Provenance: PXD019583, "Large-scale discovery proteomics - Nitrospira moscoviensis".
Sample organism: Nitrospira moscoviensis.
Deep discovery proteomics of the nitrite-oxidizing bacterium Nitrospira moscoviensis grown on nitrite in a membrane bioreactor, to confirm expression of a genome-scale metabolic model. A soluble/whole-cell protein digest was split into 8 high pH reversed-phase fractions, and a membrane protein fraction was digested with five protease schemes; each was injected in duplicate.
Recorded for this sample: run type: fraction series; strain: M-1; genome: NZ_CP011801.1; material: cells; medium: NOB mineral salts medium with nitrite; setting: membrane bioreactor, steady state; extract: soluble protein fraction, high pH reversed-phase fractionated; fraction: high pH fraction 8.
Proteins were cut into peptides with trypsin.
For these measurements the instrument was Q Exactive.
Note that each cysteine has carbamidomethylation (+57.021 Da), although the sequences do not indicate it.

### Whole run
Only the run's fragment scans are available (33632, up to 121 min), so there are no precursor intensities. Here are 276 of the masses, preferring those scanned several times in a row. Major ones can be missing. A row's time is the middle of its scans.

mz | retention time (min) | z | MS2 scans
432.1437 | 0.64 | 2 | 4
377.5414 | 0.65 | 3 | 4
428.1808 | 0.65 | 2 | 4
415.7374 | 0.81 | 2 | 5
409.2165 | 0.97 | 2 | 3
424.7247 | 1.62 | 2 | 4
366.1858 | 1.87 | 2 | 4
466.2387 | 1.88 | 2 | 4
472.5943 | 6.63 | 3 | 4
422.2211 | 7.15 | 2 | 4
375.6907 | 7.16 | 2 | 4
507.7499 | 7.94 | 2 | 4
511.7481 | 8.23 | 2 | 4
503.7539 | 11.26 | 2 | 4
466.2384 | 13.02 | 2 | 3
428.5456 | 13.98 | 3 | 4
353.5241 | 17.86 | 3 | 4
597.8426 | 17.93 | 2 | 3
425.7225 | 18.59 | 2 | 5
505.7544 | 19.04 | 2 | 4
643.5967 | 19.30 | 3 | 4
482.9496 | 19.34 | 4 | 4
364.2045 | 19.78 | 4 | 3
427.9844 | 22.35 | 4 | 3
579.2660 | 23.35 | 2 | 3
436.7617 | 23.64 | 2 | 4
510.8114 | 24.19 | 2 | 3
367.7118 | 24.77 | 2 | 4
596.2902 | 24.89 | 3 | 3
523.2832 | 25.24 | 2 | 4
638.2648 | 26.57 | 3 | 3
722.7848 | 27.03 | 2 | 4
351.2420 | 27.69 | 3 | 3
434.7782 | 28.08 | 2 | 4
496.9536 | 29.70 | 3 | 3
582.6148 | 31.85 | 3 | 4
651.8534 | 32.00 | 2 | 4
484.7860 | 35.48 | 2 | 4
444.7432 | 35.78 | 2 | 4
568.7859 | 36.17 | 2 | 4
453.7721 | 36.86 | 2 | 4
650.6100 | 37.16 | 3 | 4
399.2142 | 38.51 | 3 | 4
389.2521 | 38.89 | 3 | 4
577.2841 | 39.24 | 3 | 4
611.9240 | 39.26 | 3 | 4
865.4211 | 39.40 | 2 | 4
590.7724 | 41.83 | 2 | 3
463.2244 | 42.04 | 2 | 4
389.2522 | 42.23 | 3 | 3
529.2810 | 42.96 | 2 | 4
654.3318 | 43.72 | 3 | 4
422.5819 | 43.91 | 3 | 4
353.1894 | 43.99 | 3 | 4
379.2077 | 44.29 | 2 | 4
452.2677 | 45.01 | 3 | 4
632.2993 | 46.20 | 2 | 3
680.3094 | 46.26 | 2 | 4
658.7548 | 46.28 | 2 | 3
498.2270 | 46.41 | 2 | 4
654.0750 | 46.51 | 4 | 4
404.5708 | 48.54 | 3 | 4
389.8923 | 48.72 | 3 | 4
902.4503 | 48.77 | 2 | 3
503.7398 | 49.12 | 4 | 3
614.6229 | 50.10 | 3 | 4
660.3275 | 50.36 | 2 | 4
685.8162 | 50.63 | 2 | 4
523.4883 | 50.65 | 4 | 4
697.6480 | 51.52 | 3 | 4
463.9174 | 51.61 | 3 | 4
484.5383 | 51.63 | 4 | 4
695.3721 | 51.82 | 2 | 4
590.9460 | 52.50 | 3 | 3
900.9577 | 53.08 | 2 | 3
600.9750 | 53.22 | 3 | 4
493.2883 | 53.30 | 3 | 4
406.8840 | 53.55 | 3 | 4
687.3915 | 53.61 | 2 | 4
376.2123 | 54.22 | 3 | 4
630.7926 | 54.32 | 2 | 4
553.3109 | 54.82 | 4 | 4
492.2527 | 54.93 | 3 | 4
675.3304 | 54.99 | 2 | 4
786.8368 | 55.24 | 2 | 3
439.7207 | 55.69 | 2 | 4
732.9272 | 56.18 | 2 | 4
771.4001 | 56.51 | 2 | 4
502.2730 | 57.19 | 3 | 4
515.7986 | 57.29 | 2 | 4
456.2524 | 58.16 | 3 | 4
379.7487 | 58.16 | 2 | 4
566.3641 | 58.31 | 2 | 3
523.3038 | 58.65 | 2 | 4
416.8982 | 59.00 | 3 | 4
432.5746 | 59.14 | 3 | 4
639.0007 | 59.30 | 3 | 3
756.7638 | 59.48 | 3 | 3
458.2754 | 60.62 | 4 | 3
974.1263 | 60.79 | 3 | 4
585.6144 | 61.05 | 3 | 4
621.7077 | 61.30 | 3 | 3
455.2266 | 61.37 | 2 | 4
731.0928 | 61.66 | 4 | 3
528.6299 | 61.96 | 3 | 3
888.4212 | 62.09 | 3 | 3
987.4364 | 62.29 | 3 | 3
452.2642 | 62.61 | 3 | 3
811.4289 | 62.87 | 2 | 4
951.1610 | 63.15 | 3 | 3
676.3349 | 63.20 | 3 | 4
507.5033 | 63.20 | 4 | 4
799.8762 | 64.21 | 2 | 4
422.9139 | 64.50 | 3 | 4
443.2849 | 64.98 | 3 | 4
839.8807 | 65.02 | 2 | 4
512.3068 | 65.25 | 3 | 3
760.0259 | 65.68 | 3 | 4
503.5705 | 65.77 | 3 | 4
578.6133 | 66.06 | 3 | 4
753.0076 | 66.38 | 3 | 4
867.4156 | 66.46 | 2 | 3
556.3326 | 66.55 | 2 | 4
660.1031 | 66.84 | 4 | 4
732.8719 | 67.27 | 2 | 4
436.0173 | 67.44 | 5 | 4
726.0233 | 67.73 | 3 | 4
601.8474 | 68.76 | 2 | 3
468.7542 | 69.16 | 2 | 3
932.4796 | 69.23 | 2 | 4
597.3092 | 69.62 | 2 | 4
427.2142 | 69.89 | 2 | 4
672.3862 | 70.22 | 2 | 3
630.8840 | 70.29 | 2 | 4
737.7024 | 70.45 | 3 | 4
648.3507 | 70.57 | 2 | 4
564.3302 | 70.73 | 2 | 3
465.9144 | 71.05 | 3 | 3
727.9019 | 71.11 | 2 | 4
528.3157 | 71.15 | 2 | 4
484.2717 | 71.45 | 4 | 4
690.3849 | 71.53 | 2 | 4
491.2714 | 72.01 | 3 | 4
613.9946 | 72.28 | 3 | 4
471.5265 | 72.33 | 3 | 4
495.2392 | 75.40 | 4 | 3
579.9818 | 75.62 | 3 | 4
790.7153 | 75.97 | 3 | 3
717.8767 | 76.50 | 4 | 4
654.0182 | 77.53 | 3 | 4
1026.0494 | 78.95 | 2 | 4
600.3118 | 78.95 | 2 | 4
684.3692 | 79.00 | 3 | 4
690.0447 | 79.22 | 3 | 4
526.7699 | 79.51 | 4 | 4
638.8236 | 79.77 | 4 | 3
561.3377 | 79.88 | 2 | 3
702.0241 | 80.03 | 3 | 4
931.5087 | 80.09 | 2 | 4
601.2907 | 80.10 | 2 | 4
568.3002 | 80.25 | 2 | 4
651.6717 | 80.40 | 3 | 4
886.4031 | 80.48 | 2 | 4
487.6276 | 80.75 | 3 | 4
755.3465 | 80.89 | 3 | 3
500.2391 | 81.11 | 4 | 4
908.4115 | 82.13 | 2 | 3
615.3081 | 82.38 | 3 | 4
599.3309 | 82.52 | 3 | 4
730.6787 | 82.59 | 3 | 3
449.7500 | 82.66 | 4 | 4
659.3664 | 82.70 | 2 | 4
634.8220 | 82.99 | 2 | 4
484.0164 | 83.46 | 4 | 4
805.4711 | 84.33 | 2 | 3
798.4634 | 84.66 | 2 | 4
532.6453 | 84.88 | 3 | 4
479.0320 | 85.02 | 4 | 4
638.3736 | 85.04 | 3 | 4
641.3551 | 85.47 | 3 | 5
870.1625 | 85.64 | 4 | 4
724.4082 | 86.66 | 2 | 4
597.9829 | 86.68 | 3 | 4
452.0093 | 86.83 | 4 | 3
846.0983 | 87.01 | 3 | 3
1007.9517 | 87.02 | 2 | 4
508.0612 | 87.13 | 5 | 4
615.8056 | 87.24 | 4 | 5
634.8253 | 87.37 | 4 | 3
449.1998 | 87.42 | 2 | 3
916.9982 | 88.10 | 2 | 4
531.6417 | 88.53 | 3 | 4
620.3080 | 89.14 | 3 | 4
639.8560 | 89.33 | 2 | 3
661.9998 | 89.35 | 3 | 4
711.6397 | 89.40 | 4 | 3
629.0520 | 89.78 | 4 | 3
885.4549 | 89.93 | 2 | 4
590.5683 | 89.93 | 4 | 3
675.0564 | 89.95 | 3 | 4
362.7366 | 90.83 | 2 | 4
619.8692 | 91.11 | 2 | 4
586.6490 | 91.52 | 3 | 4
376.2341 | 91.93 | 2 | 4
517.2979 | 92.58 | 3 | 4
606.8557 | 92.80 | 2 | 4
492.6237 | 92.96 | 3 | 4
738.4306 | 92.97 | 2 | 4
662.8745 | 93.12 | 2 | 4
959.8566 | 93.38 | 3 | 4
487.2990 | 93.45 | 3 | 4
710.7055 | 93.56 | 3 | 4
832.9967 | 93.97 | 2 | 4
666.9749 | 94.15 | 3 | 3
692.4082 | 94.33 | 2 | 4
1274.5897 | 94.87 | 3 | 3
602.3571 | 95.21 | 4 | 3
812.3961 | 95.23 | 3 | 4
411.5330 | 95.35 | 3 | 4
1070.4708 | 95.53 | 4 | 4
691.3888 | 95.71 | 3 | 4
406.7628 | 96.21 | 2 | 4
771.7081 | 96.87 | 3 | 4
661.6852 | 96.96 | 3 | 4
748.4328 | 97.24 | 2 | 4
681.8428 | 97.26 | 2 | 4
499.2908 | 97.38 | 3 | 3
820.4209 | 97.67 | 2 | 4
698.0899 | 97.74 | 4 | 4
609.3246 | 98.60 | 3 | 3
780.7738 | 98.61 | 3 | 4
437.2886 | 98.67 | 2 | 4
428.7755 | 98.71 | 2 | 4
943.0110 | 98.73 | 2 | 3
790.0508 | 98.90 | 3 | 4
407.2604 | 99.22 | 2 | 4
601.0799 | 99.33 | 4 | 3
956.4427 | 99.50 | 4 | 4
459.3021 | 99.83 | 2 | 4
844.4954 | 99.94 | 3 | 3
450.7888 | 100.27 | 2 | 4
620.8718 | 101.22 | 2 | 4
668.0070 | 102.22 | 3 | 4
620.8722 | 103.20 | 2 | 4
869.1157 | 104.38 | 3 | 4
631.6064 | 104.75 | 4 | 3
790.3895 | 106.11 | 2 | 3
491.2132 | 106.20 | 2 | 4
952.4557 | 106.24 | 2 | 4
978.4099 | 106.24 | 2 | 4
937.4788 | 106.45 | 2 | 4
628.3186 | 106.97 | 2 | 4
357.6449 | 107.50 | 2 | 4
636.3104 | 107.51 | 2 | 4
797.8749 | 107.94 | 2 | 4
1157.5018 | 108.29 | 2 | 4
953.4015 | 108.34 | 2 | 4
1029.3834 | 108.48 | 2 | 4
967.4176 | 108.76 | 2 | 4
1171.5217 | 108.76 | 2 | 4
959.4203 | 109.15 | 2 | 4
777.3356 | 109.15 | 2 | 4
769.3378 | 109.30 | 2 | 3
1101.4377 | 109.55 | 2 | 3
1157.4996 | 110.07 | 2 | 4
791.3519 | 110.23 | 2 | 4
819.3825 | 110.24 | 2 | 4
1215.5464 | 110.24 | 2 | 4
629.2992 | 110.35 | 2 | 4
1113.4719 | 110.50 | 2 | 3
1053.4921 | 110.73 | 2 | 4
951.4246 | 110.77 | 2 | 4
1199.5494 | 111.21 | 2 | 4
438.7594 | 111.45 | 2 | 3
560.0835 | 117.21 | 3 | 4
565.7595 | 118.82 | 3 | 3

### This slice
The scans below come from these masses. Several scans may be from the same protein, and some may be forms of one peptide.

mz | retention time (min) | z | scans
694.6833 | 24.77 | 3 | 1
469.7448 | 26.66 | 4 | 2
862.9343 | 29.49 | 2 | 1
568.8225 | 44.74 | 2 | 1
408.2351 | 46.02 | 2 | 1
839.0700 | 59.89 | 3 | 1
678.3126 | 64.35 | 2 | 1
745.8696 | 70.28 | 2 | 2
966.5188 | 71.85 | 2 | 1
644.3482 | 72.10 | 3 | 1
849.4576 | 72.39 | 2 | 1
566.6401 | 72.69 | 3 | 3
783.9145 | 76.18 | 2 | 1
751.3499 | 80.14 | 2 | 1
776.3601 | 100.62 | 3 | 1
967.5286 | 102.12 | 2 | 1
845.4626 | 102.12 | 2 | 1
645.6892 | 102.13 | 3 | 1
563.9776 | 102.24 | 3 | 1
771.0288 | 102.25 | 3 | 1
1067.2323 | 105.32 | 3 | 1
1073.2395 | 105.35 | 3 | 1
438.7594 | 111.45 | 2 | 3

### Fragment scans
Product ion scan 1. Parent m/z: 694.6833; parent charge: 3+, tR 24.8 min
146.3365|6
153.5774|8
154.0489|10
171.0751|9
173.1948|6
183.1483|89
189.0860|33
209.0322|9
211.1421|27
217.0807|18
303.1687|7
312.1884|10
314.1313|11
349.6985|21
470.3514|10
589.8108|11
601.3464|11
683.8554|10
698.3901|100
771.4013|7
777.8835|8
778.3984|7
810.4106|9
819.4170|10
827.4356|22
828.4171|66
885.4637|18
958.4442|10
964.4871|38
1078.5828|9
Explained peaks: 601.3464 -> y(6); 698.3901 -> y(7); 349.6985 -> y(7) 2+; 827.4356 -> y(8); 964.4871 -> y(9); 589.8108 -> y(11) 2+; 683.8554 -> y(13) 2+; 777.8835 -> y(15) 2+; 828.4171 -> y(16) 2+; 217.0807 -> b(2); 314.1313 -> b(3); 810.4106 -> y(8)-NH3; 819.4170 -> y(16)-H2O 2+; 189.0860 -> a(2); 183.1483 -> internal PI-CO; 211.1421 -> internal PI; 312.1884 -> internal PIT
Assignment: SEPITSTSTTIHEPPKGGSR
Probability correct: 99%

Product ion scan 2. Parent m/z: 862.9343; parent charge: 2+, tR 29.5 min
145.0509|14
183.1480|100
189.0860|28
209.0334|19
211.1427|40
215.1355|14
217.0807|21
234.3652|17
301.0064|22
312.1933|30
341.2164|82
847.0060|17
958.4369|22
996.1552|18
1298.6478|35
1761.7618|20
Explained peaks: 341.2164 -> y(3); 1298.6478 -> y(12); 217.0807 -> b(2); 189.0860 -> a(2); 312.1933 -> internal PIT
Assignment: SEPITSTSTTIHEPPK
Probability correct: 60%

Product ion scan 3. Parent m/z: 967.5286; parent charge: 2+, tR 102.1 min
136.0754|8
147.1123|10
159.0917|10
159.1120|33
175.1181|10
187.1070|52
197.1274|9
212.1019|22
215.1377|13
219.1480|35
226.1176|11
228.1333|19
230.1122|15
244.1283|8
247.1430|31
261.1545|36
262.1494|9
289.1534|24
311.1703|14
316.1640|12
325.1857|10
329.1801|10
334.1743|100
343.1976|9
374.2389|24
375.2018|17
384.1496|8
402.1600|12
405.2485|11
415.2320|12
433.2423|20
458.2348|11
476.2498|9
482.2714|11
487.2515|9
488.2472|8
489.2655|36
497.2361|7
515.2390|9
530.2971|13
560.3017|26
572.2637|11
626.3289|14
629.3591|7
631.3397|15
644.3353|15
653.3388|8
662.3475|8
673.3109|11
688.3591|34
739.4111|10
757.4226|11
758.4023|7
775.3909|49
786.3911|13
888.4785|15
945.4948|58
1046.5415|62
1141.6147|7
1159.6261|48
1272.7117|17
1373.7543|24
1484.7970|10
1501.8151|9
Explained peaks: 147.1123 -> y(1); 261.1545 -> y(2); 374.2389 -> y(3); 489.2655 -> y(4); 560.3017 -> y(5); 631.3397 -> y(6); 688.3591 -> y(7); 775.3909 -> y(8); 888.4785 -> y(9); 945.4948 -> y(10); 1046.5415 -> y(11); 1159.6261 -> y(12); 1272.7117 -> y(13); 1373.7543 -> y(14); 1501.8151 -> y(15); 187.1070 -> b(2); 334.1743 -> b(3); 433.2423 -> b(4); 662.3475 -> b(6); 244.1283 -> y(2)-NH3; 1141.6147 -> y(12)-H2O; 1484.7970 -> y(15)-NH3; 316.1640 -> b(3)-H2O; 415.2320 -> b(4)-H2O; 644.3353 -> b(6)-H2O; 757.4226 -> b(7)-H2O; 758.4023 -> b(7)-NH3; 159.1120 -> a(2); 405.2485 -> a(4); 197.1274 -> internal TL-H2O; 212.1019 -> internal QT-H2O; 215.1377 -> internal TL; 219.1480 -> internal VF-CO; 228.1333 -> internal VQ; 230.1122 -> internal QT; 247.1430 -> internal VF; 311.1703 -> internal VQT-H2O; 325.1857 -> internal QTL-H2O; 329.1801 -> internal VQT; 343.1976 -> internal QTL; 375.2018 -> internal FVQ; 476.2498 -> internal FVQT
Assignment: SVFVQTLLTGLSGAADLNK
Probability correct: 99%

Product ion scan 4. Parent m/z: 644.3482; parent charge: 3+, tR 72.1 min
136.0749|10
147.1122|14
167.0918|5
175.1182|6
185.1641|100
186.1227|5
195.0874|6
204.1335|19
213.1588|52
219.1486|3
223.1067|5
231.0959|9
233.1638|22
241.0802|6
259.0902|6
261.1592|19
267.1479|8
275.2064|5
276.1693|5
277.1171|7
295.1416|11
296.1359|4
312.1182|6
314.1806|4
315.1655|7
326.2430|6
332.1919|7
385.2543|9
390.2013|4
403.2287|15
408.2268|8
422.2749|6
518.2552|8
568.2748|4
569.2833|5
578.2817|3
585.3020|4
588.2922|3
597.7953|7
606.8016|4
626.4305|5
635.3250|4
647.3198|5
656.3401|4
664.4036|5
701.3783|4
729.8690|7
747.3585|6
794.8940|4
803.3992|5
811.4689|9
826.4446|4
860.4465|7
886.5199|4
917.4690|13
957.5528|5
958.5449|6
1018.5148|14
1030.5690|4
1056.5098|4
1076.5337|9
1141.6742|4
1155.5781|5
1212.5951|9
Explained peaks: 147.1122 -> y(1); 204.1335 -> y(2); 332.1919 -> y(3); 403.2287 -> y(4); 518.2552 -> y(5); 747.3585 -> y(7); 860.4465 -> y(8); 917.4690 -> y(9); 1018.5148 -> y(10); 1155.5781 -> y(11); 1212.5951 -> y(12); 606.8016 -> y(12) 2+; 656.3401 -> y(13) 2+; 729.8690 -> y(14) 2+; 803.3992 -> y(15) 2+; 213.1588 -> b(2); 326.2430 -> b(3); 186.1227 -> y(2)-H2O; 314.1806 -> y(3)-H2O; 315.1655 -> y(3)-NH3; 569.2833 -> y(11)-H2O 2+; 597.7953 -> y(12)-H2O 2+; 794.8940 -> y(15)-NH3 2+; 185.1641 -> a(2); 167.0918 -> internal GH-CO; 195.0874 -> internal GH; 233.1638 -> internal IF-CO; 261.1592 -> internal IF; 267.1479 -> internal FF-CO; 295.1416 -> internal FF; 296.1359 -> internal GHT; 408.2268 -> internal IFF
Assignment: LVIFFVGHTGLTQDAQGK
Probability correct: 99%

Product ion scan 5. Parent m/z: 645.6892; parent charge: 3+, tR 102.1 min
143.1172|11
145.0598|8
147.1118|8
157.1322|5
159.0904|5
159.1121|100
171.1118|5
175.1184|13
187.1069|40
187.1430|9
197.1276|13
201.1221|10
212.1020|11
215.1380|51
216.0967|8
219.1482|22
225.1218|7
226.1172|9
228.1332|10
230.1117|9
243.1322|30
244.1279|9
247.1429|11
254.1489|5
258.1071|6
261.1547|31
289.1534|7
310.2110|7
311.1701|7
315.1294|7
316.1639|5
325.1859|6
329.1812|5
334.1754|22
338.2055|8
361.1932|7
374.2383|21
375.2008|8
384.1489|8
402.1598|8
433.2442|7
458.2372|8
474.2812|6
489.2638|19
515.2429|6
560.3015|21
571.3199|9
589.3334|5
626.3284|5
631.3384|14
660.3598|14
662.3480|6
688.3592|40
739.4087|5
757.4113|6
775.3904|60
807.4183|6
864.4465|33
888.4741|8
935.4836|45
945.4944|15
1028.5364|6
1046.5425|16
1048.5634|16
Explained peaks: 147.1118 -> y(1); 261.1547 -> y(2); 374.2383 -> y(3); 489.2638 -> y(4); 560.3015 -> y(5); 631.3384 -> y(6); 688.3592 -> y(7); 775.3904 -> y(8); 888.4741 -> y(9); 945.4944 -> y(10); 1046.5425 -> y(11); 187.1069 -> b(2); 334.1754 -> b(3); 433.2442 -> b(4); 662.3480 -> b(6); 244.1279 -> y(2)-NH3; 1028.5364 -> y(11)-H2O; 316.1639 -> b(3)-H2O; 159.1121 -> a(2); 143.1172 -> internal GL-CO; 145.0598 -> internal SG; 171.1118 -> internal GL; 187.1430 -> internal TL-CO; 197.1276 -> internal TL-H2O; 201.1221 -> internal LS; 212.1020 -> internal QT-H2O; 215.1380 -> internal TL; 216.0967 -> internal SGA; 219.1482 -> internal VF-CO; 228.1332 -> internal VQ; 230.1117 -> internal QT; 247.1429 -> internal VF; 258.1071 -> internal AAD; 311.1701 -> internal VQT-H2O; 315.1294 -> internal GAAD; 329.1812 -> internal VQT; 375.2008 -> internal FVQ
Assignment: SVFVQTLLTGLSGAADLNK at M+1
Probability correct: 99%

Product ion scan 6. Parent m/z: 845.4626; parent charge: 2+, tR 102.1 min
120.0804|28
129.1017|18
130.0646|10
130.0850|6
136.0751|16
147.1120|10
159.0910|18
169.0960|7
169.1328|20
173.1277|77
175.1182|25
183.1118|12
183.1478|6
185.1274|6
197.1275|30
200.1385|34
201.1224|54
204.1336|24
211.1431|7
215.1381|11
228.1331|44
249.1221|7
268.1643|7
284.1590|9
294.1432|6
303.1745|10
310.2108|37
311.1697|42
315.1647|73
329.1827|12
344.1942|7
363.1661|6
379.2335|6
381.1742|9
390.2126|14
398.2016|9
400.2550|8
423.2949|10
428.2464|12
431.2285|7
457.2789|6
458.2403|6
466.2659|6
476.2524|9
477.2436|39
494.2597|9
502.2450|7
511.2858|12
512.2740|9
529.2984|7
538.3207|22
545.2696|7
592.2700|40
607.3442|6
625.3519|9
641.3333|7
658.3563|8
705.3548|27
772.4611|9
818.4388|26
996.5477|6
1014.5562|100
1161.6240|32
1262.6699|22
Explained peaks: 147.1120 -> y(1); 204.1336 -> y(2); 390.2126 -> y(3); 477.2436 -> y(4); 592.2700 -> y(5); 705.3548 -> y(6); 818.4388 -> y(7); 1014.5562 -> y(9); 1161.6240 -> y(10); 1262.6699 -> y(11); 201.1224 -> b(2); 315.1647 -> b(3); 428.2464 -> b(4); 529.2984 -> b(5); 129.1017 -> y(1)-H2O; 130.0850 -> y(1)-NH3; 996.5477 -> y(9)-H2O; 183.1118 -> b(2)-H2O; 511.2858 -> b(5)-H2O; 512.2740 -> b(5)-NH3; 658.3563 -> b(6)-H2O; 173.1277 -> a(2); 400.2550 -> a(4); 169.1328 -> internal PV-CO; 197.1275 -> internal PV; 200.1385 -> internal LN-CO; 215.1381 -> internal LT; 228.1331 -> internal LN; 249.1221 -> internal TF; 310.2108 -> internal PVL; 311.1697 -> internal NLT-H2O; 329.1827 -> internal NLT; 344.1942 -> internal FPV; 423.2949 -> internal PVLI; 457.2789 -> internal FPVL; 538.3207 -> internal PVLID; 625.3519 -> internal PVLIDS; 120.0804 -> immonium F; 159.0910 -> immonium W
Assignment: SLNLTFPVLIDSWGK
Probability correct: 99%

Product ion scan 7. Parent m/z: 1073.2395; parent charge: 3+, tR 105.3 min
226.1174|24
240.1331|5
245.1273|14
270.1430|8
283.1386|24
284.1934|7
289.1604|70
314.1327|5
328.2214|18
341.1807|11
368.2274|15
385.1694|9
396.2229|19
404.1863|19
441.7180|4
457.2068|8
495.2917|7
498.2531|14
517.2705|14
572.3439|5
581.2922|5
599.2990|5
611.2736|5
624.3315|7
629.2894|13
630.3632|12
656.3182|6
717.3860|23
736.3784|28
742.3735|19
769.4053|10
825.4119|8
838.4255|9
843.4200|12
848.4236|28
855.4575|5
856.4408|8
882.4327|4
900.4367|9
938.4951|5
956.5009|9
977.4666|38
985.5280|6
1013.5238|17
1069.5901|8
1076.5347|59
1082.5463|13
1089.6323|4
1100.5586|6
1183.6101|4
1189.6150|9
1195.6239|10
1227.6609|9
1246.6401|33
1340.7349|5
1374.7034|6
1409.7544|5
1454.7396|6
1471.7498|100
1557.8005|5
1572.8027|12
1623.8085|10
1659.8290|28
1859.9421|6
Explained peaks: 289.1604 -> y(3); 404.1863 -> y(4); 517.2705 -> y(5); 717.3860 -> y(7); 848.4236 -> y(8); 977.4666 -> y(9); 1076.5347 -> y(10); 1189.6150 -> y(11); 1246.6401 -> y(12); 1374.7034 -> y(13); 1471.7498 -> y(14); 736.3784 -> y(14) 2+; 1572.8027 -> y(15); 1659.8290 -> y(16); 1859.9421 -> y(18); 328.2214 -> b(3); 572.3439 -> b(5); 226.1174 -> internal PQ; 245.1273 -> internal PF; 283.1386 -> internal PQG; 396.2229 -> internal PQGI; 495.2917 -> internal PQGIV; 624.3315 -> internal PQGIVE
Assignment: TLLPFP(+15.99)DTAITGLSISTPQGIVEMSLLDGGR at M+2
Probability correct: 65%
Close rivals: TLLPFPDTAITGLSISTP(+15.99)QGIVEMSLLDGGR at M+2 (20%); TLLP(+15.99)FPDTAITGLSISTPQGIVEMSLLDGGR at M+2 (5%)

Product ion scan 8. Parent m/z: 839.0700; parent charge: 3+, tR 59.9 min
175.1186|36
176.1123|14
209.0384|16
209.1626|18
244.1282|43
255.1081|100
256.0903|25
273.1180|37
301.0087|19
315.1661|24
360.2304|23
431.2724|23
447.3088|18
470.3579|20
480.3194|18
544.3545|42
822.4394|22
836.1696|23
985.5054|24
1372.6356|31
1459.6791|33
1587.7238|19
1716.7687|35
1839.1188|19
Explained peaks: 175.1186 -> y(1); 360.2304 -> y(3); 431.2724 -> y(4); 544.3545 -> y(5); 822.4394 -> y(7); 985.5054 -> y(8); 1372.6356 -> y(12); 1459.6791 -> y(13); 1587.7238 -> y(14); 1716.7687 -> y(15); 273.1180 -> b(3); 255.1081 -> b(3)-H2O; 256.0903 -> b(3)-NH3; 244.1282 -> internal VSG; 315.1661 -> internal SGVA
Assignment: NGTVSGVAIEQSSGNEYYDLAGKR
Probability correct: 90%

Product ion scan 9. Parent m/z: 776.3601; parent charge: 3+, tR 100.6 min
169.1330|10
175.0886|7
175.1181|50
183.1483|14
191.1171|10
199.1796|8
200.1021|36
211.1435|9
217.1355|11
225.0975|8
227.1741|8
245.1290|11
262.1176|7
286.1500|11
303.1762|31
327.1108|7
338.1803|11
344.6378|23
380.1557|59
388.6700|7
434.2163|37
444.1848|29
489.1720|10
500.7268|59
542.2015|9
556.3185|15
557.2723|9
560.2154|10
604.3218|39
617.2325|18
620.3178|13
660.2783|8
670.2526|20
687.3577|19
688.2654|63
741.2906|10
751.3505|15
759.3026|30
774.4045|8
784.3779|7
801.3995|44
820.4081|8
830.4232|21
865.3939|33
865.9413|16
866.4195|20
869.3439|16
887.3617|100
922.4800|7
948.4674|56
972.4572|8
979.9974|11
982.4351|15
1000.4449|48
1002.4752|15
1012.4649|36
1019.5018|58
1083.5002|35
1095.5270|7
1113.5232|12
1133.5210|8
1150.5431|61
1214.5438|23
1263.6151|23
Explained peaks: 175.1181 -> y(1); 303.1762 -> y(2); 434.2163 -> y(3); 604.3218 -> y(5); 751.3505 -> y(6); 865.3939 -> y(7); 1012.4649 -> y(8); 1083.5002 -> y(9); 1214.5438 -> y(10); 820.4081 -> y(14) 2+; 489.1720 -> b(5); 560.2154 -> b(6); 617.2325 -> b(7); 688.2654 -> b(8); 759.3026 -> b(9); 887.3617 -> b(10); 1000.4449 -> b(11); 1113.5232 -> b(12); 286.1500 -> y(2)-NH3; 687.3577 -> y(6)-CH4SO; 801.3995 -> y(7)-CH4SO; 948.4674 -> y(8)-CH4SO; 1019.5018 -> y(9)-CH4SO; 1150.5431 -> y(10)-CH4SO; 327.1108 -> b(3)-H2O; 542.2015 -> b(6)-H2O; 670.2526 -> b(8)-H2O; 741.2906 -> b(9)-H2O; 869.3439 -> b(10)-H2O; 982.4351 -> b(11)-H2O; 1095.5270 -> b(12)-H2O; 972.4572 -> a(11); 199.1796 -> internal LL-CO; 200.1021 -> internal AQ; 217.1355 -> internal LM-CO; 227.1741 -> internal LL; 245.1290 -> internal LM; 262.1176 -> internal FN
Assignment: PSCGSAGAAQLLMAFNM(+15.99)GLMQR
Probability correct: 98%

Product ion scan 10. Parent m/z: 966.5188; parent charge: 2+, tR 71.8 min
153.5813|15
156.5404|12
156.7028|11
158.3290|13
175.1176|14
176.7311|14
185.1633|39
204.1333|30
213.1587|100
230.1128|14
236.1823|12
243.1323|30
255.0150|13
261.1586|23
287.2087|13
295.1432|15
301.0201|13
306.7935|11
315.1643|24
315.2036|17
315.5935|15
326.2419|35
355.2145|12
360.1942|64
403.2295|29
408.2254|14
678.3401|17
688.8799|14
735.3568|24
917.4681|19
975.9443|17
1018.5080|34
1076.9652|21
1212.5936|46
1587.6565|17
Explained peaks: 204.1333 -> y(2); 403.2295 -> y(4); 917.4681 -> y(9); 1018.5080 -> y(10); 1212.5936 -> y(12); 213.1587 -> b(2); 326.2419 -> b(3); 315.1643 -> y(3)-NH3; 185.1633 -> a(2); 230.1128 -> internal TQ; 261.1586 -> internal IF; 295.1432 -> internal FF; 408.2254 -> internal IFF
Assignment: LVIFFVGHTGLTQDAQGK at M+1
Probability correct: 90%

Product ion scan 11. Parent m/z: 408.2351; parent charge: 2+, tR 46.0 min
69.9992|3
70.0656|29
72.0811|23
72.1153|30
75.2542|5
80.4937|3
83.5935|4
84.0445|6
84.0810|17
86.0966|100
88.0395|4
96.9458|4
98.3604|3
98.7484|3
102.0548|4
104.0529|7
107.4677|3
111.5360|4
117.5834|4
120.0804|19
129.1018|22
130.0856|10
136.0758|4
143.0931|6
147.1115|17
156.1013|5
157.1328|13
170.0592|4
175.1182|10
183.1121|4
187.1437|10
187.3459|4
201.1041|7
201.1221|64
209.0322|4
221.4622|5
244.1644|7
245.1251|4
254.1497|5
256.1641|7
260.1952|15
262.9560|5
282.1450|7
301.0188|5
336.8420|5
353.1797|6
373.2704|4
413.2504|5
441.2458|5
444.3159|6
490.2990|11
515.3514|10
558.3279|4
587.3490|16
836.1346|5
Explained peaks: 147.1115 -> y(1); 490.2990 -> y(4); 587.3490 -> y(5); 129.1018 -> y(1)-H2O; 130.0856 -> y(1)-NH3; 88.0395 -> a(1); 201.1221 -> a(2); 70.0656 -> immonium P; 72.0811 -> immonium V; 84.0810 -> immonium K-NH3; 86.0966 -> immonium L/I; 120.0804 -> immonium F
Assignment: DIPPFVK
Probability correct: 80%

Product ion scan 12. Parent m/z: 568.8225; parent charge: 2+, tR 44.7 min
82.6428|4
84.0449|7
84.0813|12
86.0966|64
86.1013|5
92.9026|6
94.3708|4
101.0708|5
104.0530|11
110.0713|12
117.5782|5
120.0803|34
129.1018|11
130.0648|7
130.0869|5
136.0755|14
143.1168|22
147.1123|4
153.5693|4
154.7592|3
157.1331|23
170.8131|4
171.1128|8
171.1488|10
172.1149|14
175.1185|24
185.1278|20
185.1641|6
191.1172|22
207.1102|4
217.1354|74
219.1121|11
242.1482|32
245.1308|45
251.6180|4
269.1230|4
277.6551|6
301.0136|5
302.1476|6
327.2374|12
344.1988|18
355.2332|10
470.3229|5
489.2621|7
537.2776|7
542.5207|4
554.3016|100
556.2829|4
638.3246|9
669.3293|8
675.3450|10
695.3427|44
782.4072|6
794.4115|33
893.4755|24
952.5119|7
Explained peaks: 175.1185 -> y(1); 554.3016 -> y(5); 277.6551 -> y(5) 2+; 669.3293 -> y(6); 782.4072 -> y(7); 952.5119 -> y(9); 185.1278 -> b(2); 242.1482 -> b(3); 355.2332 -> b(4); 537.2776 -> y(5)-NH3; 157.1331 -> a(2); 327.2374 -> a(4); 84.0449 -> immonium Q-NH3; 86.0966 -> immonium L/I; 101.0708 -> immonium Q
Assignment: ALGIIDPGPQR
Probability correct: 99%
Likely co-fragmented peptide: MIVVGASAYAR (2+), giving 245.1308 -> b(2); 344.1988 -> b(3); 638.3246 -> y(6); 695.3427 -> y(7); 794.4115 -> y(8); 893.4755 -> y(9)

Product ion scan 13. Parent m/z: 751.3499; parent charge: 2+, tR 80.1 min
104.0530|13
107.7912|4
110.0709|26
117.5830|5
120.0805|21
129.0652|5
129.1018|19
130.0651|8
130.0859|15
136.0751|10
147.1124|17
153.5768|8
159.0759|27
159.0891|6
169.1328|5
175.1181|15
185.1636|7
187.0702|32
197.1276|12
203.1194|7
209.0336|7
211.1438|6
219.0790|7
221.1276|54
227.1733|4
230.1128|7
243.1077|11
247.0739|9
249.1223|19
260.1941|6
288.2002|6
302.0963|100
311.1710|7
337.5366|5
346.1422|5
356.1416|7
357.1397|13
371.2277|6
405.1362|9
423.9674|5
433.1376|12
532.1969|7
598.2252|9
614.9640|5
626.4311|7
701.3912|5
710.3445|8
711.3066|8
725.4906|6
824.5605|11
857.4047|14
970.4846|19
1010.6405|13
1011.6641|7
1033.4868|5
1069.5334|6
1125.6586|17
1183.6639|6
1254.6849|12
Explained peaks: no assignments
Assignment: no confident match

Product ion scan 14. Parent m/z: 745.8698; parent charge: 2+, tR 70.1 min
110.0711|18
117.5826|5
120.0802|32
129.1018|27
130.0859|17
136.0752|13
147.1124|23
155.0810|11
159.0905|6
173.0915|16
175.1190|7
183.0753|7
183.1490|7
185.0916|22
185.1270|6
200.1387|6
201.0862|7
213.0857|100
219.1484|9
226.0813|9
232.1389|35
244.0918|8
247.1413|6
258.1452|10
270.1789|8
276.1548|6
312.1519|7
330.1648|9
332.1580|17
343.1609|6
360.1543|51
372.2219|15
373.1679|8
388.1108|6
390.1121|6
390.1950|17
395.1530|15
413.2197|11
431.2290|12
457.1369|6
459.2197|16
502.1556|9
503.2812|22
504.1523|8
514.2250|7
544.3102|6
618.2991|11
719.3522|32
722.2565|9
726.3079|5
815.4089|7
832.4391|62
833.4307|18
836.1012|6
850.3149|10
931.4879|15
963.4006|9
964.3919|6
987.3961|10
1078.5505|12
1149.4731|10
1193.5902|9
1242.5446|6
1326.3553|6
Explained peaks: 147.1124 -> y(1); 276.1548 -> y(2); 390.1950 -> y(3); 503.2812 -> y(4); 719.3522 -> y(6); 832.4391 -> y(7); 1193.5902 -> y(10); 201.0862 -> b(2); 129.1018 -> y(1)-H2O; 130.0859 -> y(1)-NH3; 258.1452 -> y(2)-H2O; 373.1679 -> y(3)-NH3; 815.4089 -> y(7)-NH3; 183.0753 -> b(2)-H2O; 395.1530 -> b(4)-H2O; 173.0915 -> a(2); 312.1519 -> internal LTD-H2O; 330.1648 -> internal LTD; 343.1609 -> internal DLN; 360.1543 -> internal PDF; 459.2197 -> internal PDFV; 120.0802 -> immonium F
Assignment: EAPDFVLTDLNEK
Probability correct: 99%

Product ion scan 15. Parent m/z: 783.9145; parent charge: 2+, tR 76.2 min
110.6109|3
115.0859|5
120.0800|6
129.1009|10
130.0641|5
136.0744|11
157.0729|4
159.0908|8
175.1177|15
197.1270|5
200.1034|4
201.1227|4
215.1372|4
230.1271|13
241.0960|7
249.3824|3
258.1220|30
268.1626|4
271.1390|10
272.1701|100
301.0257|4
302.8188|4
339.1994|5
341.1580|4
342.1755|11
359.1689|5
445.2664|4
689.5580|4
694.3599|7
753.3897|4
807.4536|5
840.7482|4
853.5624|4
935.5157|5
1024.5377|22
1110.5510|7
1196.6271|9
Explained peaks: 175.1177 -> y(1); 272.1701 -> y(2); 1024.5377 -> y(9); 1196.6271 -> y(11); 258.1220 -> b(2); 230.1271 -> a(2); 197.1270 -> internal IT-H2O; 215.1372 -> internal IT; 339.1994 -> internal PLQ; 159.0908 -> immonium W
Assignment: WAITAPLQVEADPR
Probability correct: 90%

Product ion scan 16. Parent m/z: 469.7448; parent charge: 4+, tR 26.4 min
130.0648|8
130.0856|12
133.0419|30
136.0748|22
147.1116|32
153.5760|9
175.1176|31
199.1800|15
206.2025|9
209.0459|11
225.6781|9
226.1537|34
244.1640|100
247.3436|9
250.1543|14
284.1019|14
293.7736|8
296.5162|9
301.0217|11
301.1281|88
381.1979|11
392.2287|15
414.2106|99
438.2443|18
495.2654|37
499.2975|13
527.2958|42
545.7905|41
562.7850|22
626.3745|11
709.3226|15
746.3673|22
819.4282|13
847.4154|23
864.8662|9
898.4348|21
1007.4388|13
Explained peaks: 147.1116 -> y(1); 244.1640 -> y(2); 438.2443 -> y(4); 495.2654 -> y(9) 2+; 545.7905 -> y(10) 2+; 301.1281 -> b(2); 414.2106 -> b(3); 527.2958 -> b(4); 130.0856 -> y(1)-NH3; 226.1537 -> y(2)-H2O; 499.2975 -> a(4); 133.0419 -> immonium C(cam); 136.0748 -> immonium Y
Assignment: YHILVCTNSRPPGHPK
Probability correct: 99%

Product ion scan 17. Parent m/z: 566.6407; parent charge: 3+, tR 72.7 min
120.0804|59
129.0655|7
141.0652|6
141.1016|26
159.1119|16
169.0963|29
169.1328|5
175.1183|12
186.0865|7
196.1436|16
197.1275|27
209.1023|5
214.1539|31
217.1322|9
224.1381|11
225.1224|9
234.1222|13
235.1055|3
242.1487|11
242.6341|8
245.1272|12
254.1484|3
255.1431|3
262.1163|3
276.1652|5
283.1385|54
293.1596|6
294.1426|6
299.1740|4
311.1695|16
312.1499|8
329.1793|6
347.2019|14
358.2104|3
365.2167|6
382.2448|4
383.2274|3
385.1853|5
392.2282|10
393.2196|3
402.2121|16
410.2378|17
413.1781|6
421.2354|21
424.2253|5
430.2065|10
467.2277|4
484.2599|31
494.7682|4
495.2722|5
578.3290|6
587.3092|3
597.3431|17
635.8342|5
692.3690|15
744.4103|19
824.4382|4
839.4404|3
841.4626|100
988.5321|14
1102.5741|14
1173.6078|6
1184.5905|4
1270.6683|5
Explained peaks: 175.1183 -> y(1); 276.1652 -> y(2); 347.2019 -> y(3); 484.2599 -> y(4); 242.6341 -> y(4) 2+; 597.3431 -> y(5); 299.1740 -> y(5) 2+; 744.4103 -> y(6); 841.4626 -> y(7); 421.2354 -> y(7) 2+; 988.5321 -> y(8); 494.7682 -> y(8) 2+; 1102.5741 -> y(9); 1173.6078 -> y(10); 587.3092 -> y(10) 2+; 1270.6683 -> y(11); 635.8342 -> y(11) 2+; 242.1487 -> b(2); 329.1793 -> b(3); 234.1222 -> y(4)-NH3 2+; 824.4382 -> y(7)-NH3; 224.1381 -> b(2)-H2O; 225.1224 -> b(2)-NH3; 311.1695 -> b(3)-H2O; 312.1499 -> b(3)-NH3; 410.2378 -> b(4)-H2O; 578.3290 -> b(6)-H2O; 692.3690 -> b(7)-H2O; 839.4404 -> b(8)-H2O; 214.1539 -> a(2); 141.1016 -> internal PA-CO; 169.0963 -> internal PA; 169.1328 -> internal VP-CO; 186.0865 -> internal AN; 197.1275 -> internal VP; 209.1023 -> internal HA; 217.1322 -> internal FP-CO; 245.1272 -> internal FP; 262.1163 -> internal NF; 283.1385 -> internal PAN; 358.2104 -> internal PFI; 430.2065 -> internal PANF; 495.2722 -> internal PFIH; 120.0804 -> immonium F
Assignment: QLSVPANFPFIHATR
Probability correct: 99%

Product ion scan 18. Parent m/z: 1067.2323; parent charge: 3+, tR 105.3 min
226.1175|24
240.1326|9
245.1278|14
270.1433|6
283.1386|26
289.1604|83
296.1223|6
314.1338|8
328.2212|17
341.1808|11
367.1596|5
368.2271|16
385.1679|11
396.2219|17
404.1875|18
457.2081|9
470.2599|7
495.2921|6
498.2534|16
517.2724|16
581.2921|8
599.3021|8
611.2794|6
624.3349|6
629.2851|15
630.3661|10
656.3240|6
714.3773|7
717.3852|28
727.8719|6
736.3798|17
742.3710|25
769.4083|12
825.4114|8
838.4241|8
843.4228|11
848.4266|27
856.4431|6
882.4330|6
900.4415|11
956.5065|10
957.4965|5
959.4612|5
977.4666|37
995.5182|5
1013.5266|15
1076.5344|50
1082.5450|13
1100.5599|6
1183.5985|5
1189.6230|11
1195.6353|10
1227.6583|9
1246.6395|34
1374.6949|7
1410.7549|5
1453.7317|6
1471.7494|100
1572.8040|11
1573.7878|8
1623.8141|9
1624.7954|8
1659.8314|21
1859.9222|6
Explained peaks: 289.1604 -> y(3); 404.1875 -> y(4); 517.2724 -> y(5); 717.3852 -> y(7); 848.4266 -> y(8); 977.4666 -> y(9); 1076.5344 -> y(10); 1189.6230 -> y(11); 1246.6395 -> y(12); 1374.6949 -> y(13); 1471.7494 -> y(14); 736.3798 -> y(14) 2+; 1572.8040 -> y(15); 1659.8314 -> y(16); 328.2212 -> b(3); 956.5065 -> b(9); 1227.6583 -> b(12); 959.4612 -> y(9)-H2O; 1453.7317 -> y(14)-H2O; 727.8719 -> y(14)-NH3 2+; 226.1175 -> internal PQ; 245.1278 -> internal PF; 283.1386 -> internal PQG; 296.1223 -> internal PDT-H2O; 314.1338 -> internal PDT; 385.1679 -> internal PDTA; 396.2219 -> internal PQGI; 457.2081 -> internal PFPD; 495.2921 -> internal PQGIV; 498.2534 -> internal PDTAI; 599.3021 -> internal PDTAIT; 624.3349 -> internal PQGIVE
Assignment: TLLPFPDTAITGLSISTPQGIVEMSLLDGGR
Probability correct: 99%

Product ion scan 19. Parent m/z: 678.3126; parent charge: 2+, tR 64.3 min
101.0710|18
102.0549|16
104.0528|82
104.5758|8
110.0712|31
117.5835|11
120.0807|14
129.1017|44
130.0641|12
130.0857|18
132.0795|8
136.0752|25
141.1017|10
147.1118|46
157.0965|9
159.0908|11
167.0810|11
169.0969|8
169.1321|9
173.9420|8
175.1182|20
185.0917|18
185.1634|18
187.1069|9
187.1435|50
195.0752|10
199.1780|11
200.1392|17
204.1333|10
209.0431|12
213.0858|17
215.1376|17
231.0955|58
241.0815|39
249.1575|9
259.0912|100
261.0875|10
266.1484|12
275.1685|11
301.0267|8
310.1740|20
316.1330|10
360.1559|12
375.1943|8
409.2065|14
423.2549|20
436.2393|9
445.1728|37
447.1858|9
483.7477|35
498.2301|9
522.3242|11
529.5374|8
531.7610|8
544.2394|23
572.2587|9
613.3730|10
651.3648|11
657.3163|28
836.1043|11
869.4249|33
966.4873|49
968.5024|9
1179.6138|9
Explained peaks: 147.1118 -> y(1); 310.1740 -> y(2); 423.2549 -> y(3); 522.3242 -> y(4); 651.3648 -> y(5); 966.4873 -> y(8); 483.7477 -> y(8) 2+; 259.0912 -> b(2); 129.1017 -> y(1)-H2O; 130.0857 -> y(1)-NH3; 241.0815 -> b(2)-H2O; 102.0549 -> a(1); 231.0955 -> a(2); 157.0965 -> internal PS-CO; 167.0810 -> internal PS-H2O; 185.0917 -> internal PS; 261.0875 -> internal EM; 360.1559 -> internal MEV; 445.1728 -> internal EMPS; 447.1858 -> internal SMEV; 544.2394 -> internal PSMEV; 104.0528 -> immonium M; 136.0752 -> immonium Y
Assignment: EEMPSMEVLYK
Probability correct: 99%

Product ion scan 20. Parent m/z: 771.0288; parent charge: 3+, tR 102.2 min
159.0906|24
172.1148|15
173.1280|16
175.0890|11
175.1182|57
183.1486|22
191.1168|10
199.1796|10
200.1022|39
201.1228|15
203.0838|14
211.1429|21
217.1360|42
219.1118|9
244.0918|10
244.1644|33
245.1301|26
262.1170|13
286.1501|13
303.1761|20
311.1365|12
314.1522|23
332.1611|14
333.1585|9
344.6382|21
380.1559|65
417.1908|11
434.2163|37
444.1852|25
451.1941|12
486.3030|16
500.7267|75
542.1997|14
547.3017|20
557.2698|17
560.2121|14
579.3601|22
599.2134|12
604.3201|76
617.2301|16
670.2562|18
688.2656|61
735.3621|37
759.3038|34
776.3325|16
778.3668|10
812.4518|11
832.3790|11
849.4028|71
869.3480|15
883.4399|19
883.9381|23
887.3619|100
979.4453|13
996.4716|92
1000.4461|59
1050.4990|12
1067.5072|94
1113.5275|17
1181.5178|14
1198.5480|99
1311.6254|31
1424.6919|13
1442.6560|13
Against scan 9, the neutral mass is about 15.99 Da lighter. Recurring here: that scan's b(9), b(10), b(11), b(12), y(1), y(2), y(3) and y(5). Moved by the same mass: scan 9's y(6) to 735.3621, y(7) to 849.4028, y(8) to 996.4716, y(9) to 1067.5072, y(10) to 1198.5480.
Explained peaks: 175.1182 -> y(1); 303.1761 -> y(2); 434.2163 -> y(3); 547.3017 -> y(4); 604.3201 -> y(5); 735.3621 -> y(6); 849.4028 -> y(7); 996.4716 -> y(8); 1067.5072 -> y(9); 1198.5480 -> y(10); 1311.6254 -> y(11); 560.2121 -> b(6); 617.2301 -> b(7); 688.2656 -> b(8); 759.3038 -> b(9); 887.3619 -> b(10); 1000.4461 -> b(11); 1113.5275 -> b(12); 286.1501 -> y(2)-NH3; 417.1908 -> y(3)-NH3; 832.3790 -> y(7)-NH3; 979.4453 -> y(8)-NH3; 1181.5178 -> y(10)-NH3; 542.1997 -> b(6)-H2O; 670.2562 -> b(8)-H2O; 869.3480 -> b(10)-H2O; 175.0890 -> internal MA-CO; 191.1168 -> internal AF-CO; 200.1022 -> internal AQ; 203.0838 -> internal MA; 217.1360 -> internal LM-CO; 219.1118 -> internal AF; 245.1301 -> internal LM; 262.1170 -> internal FN
Assignment: PSCGSAGAAQLLMAFNMGLMQR
Probability correct: 99%

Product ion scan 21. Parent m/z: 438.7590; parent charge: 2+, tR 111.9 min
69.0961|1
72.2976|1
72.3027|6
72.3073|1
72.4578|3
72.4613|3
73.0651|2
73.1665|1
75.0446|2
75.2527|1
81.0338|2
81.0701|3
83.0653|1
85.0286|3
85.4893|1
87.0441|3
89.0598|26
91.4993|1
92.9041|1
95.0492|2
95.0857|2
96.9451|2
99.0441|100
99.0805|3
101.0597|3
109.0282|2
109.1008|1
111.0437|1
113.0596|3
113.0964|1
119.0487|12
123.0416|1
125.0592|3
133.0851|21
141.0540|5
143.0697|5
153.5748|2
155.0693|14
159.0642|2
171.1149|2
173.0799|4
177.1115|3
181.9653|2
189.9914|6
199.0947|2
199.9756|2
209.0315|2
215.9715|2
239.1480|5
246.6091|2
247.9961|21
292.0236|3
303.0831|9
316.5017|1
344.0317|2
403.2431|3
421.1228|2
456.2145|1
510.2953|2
Explained peaks: no assignments
Assignment: not identified

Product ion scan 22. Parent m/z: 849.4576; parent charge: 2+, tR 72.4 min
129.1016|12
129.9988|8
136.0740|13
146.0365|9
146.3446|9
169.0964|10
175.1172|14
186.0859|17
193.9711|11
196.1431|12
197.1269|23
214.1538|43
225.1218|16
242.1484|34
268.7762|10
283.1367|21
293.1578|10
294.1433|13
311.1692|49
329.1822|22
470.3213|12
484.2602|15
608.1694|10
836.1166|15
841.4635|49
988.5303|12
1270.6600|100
The same neutral mass as scan 17, in a different charge state and at about the same time. The peaks in common include scan 17's b(2), b(3), y(1), y(4), y(7), y(8) and y(11).
Explained peaks: 175.1172 -> y(1); 484.2602 -> y(4); 841.4635 -> y(7); 988.5303 -> y(8); 1270.6600 -> y(11); 242.1484 -> b(2); 329.1822 -> b(3); 225.1218 -> b(2)-NH3; 311.1692 -> b(3)-H2O; 214.1538 -> a(2); 169.0964 -> internal PA; 186.0859 -> internal AN; 197.1269 -> internal VP; 283.1367 -> internal PAN
Assignment: QLSVPANFPFIHATR
Probability correct: 99%

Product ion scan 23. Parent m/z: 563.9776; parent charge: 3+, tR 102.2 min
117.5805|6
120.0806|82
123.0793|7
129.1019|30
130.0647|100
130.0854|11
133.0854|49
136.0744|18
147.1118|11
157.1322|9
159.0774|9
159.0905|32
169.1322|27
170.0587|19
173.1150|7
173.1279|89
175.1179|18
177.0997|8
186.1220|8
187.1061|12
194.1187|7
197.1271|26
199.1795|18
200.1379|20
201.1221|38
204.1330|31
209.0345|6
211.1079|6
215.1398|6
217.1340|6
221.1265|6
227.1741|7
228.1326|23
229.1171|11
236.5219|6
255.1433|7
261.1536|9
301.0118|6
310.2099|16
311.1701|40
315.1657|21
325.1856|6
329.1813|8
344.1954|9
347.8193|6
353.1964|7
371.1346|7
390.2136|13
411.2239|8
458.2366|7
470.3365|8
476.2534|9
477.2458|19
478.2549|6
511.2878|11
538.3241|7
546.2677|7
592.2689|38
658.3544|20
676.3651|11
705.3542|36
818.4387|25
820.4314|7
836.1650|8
The same neutral mass as scan 6, at another charge and at about the same time. The peaks in common include scan 6's b(3), y(1), y(2), y(3), y(4), y(5), y(6) and y(7).
Explained peaks: 147.1118 -> y(1); 204.1330 -> y(2); 390.2136 -> y(3); 477.2458 -> y(4); 592.2689 -> y(5); 705.3542 -> y(6); 818.4387 -> y(7); 201.1221 -> b(2); 315.1657 -> b(3); 676.3651 -> b(6); 129.1019 -> y(1)-H2O; 130.0854 -> y(1)-NH3; 186.1220 -> y(2)-H2O; 187.1061 -> y(2)-NH3; 411.2239 -> b(4)-NH3; 511.2878 -> b(5)-H2O; 658.3544 -> b(6)-H2O; 173.1279 -> a(2); 169.1322 -> internal PV-CO; 197.1271 -> internal PV; 199.1795 -> internal LI-CO; 200.1379 -> internal LN-CO; 215.1398 -> internal LT; 227.1741 -> internal LI; 228.1326 -> internal LN; 229.1171 -> internal ID; 310.2099 -> internal PVL; 311.1701 -> internal NLT-H2O; 329.1813 -> internal NLT; 344.1954 -> internal FPV; 538.3241 -> internal PVLID; 120.0806 -> immonium F; 159.0905 -> immonium W
Assignment: SLNLTFPVLIDSWGK
Probability correct: 99%

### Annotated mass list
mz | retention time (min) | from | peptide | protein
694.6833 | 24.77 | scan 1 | SEPITSTSTTIHEPPKGGSR | resA
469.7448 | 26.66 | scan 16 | YHILVCTNSRPPGHPK | 2Fe-2S Ferredoxin (A0A0K2GBB0)
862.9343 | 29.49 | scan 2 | SEPITSTSTTIHEPPK (uncertain) | resA, if the peptide is right
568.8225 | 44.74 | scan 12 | ALGIIDPGPQR | DUF4340 domain-containing protein (A0A0K2G9H5)
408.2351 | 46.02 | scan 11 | DIPPFVK (uncertain) | resA, if the peptide is right
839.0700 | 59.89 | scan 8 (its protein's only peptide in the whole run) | NGTVSGVAIEQSSGNEYYDLAGKR | TonB protein (A0A0K2GGK2) (rests on one peptide)
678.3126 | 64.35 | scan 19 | EEMPSMEVLYK | resA
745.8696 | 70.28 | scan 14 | EAPDFVLTDLNEK | resA
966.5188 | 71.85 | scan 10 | LVIFFVGHTGLTQDAQGK at M+1 | Peptidase C14 caspase domain-containing protein (A0A0K2GFF4)
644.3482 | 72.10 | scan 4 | LVIFFVGHTGLTQDAQGK | Peptidase C14 caspase domain-containing protein (A0A0K2GFF4)
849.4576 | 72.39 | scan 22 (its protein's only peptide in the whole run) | QLSVPANFPFIHATR | pepP (rests on one peptide)
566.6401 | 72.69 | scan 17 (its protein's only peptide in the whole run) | QLSVPANFPFIHATR | pepP (rests on one peptide)
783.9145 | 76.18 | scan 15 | WAITAPLQVEADPR | DUF4340 domain-containing protein (A0A0K2G9H5)
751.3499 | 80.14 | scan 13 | unknown | -
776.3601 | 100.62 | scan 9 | PSCGSAGAAQLLMAFNM(+15.99)GLMQR | 2Fe-2S Ferredoxin (A0A0K2GBB0)
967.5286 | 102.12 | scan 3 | SVFVQTLLTGLSGAADLNK | Peptidase C14 caspase domain-containing protein (A0A0K2GFF4)
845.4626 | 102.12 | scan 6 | SLNLTFPVLIDSWGK | resA
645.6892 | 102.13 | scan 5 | SVFVQTLLTGLSGAADLNK at M+1 | Peptidase C14 caspase domain-containing protein (A0A0K2GFF4)
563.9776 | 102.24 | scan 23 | SLNLTFPVLIDSWGK | resA
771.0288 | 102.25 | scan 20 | PSCGSAGAAQLLMAFNMGLMQR | 2Fe-2S Ferredoxin (A0A0K2GBB0)
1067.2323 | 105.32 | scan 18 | TLLPFPDTAITGLSISTPQGIVEMSLLDGGR | DUF4340 domain-containing protein (A0A0K2G9H5)
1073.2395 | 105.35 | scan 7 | TLLPFP(+15.99)DTAITGLSISTPQGIVEMSLLDGGR at M+2 (site uncertain) | DUF4340 domain-containing protein (A0A0K2G9H5)
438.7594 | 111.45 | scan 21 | unknown | -

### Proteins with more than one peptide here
- Scans 1, 6, 14, 19 and 23: 4 peptides of Thiol-disulfide oxidoreductase ResA (resA, A0A0K2G859). These scans cover residues 2-21, 54-66, 92-102 and 131-145 of its 211 residues. Scans 2 and 11 may belong here too.
- Scans 3, 4, 5 and 10: 2 peptides of Peptidase C14 caspase domain-containing protein (NITMOv2_3180, A0A0K2GFF4). These scans cover residues 111-128 and 219-237 of its 457 residues.
- Scans 7, 12, 15 and 18: 3 peptides of DUF4340 domain-containing protein (NITMOv2_1172, A0A0K2G9H5). These scans cover residues 40-84 and 238-248 of its 457 residues.
- Scans 9, 16 and 20: 2 peptides of 2Fe-2S Ferredoxin (NITMOv2_1739, A0A0K2GBB0). These scans cover residues 6-43 of its 108 residues.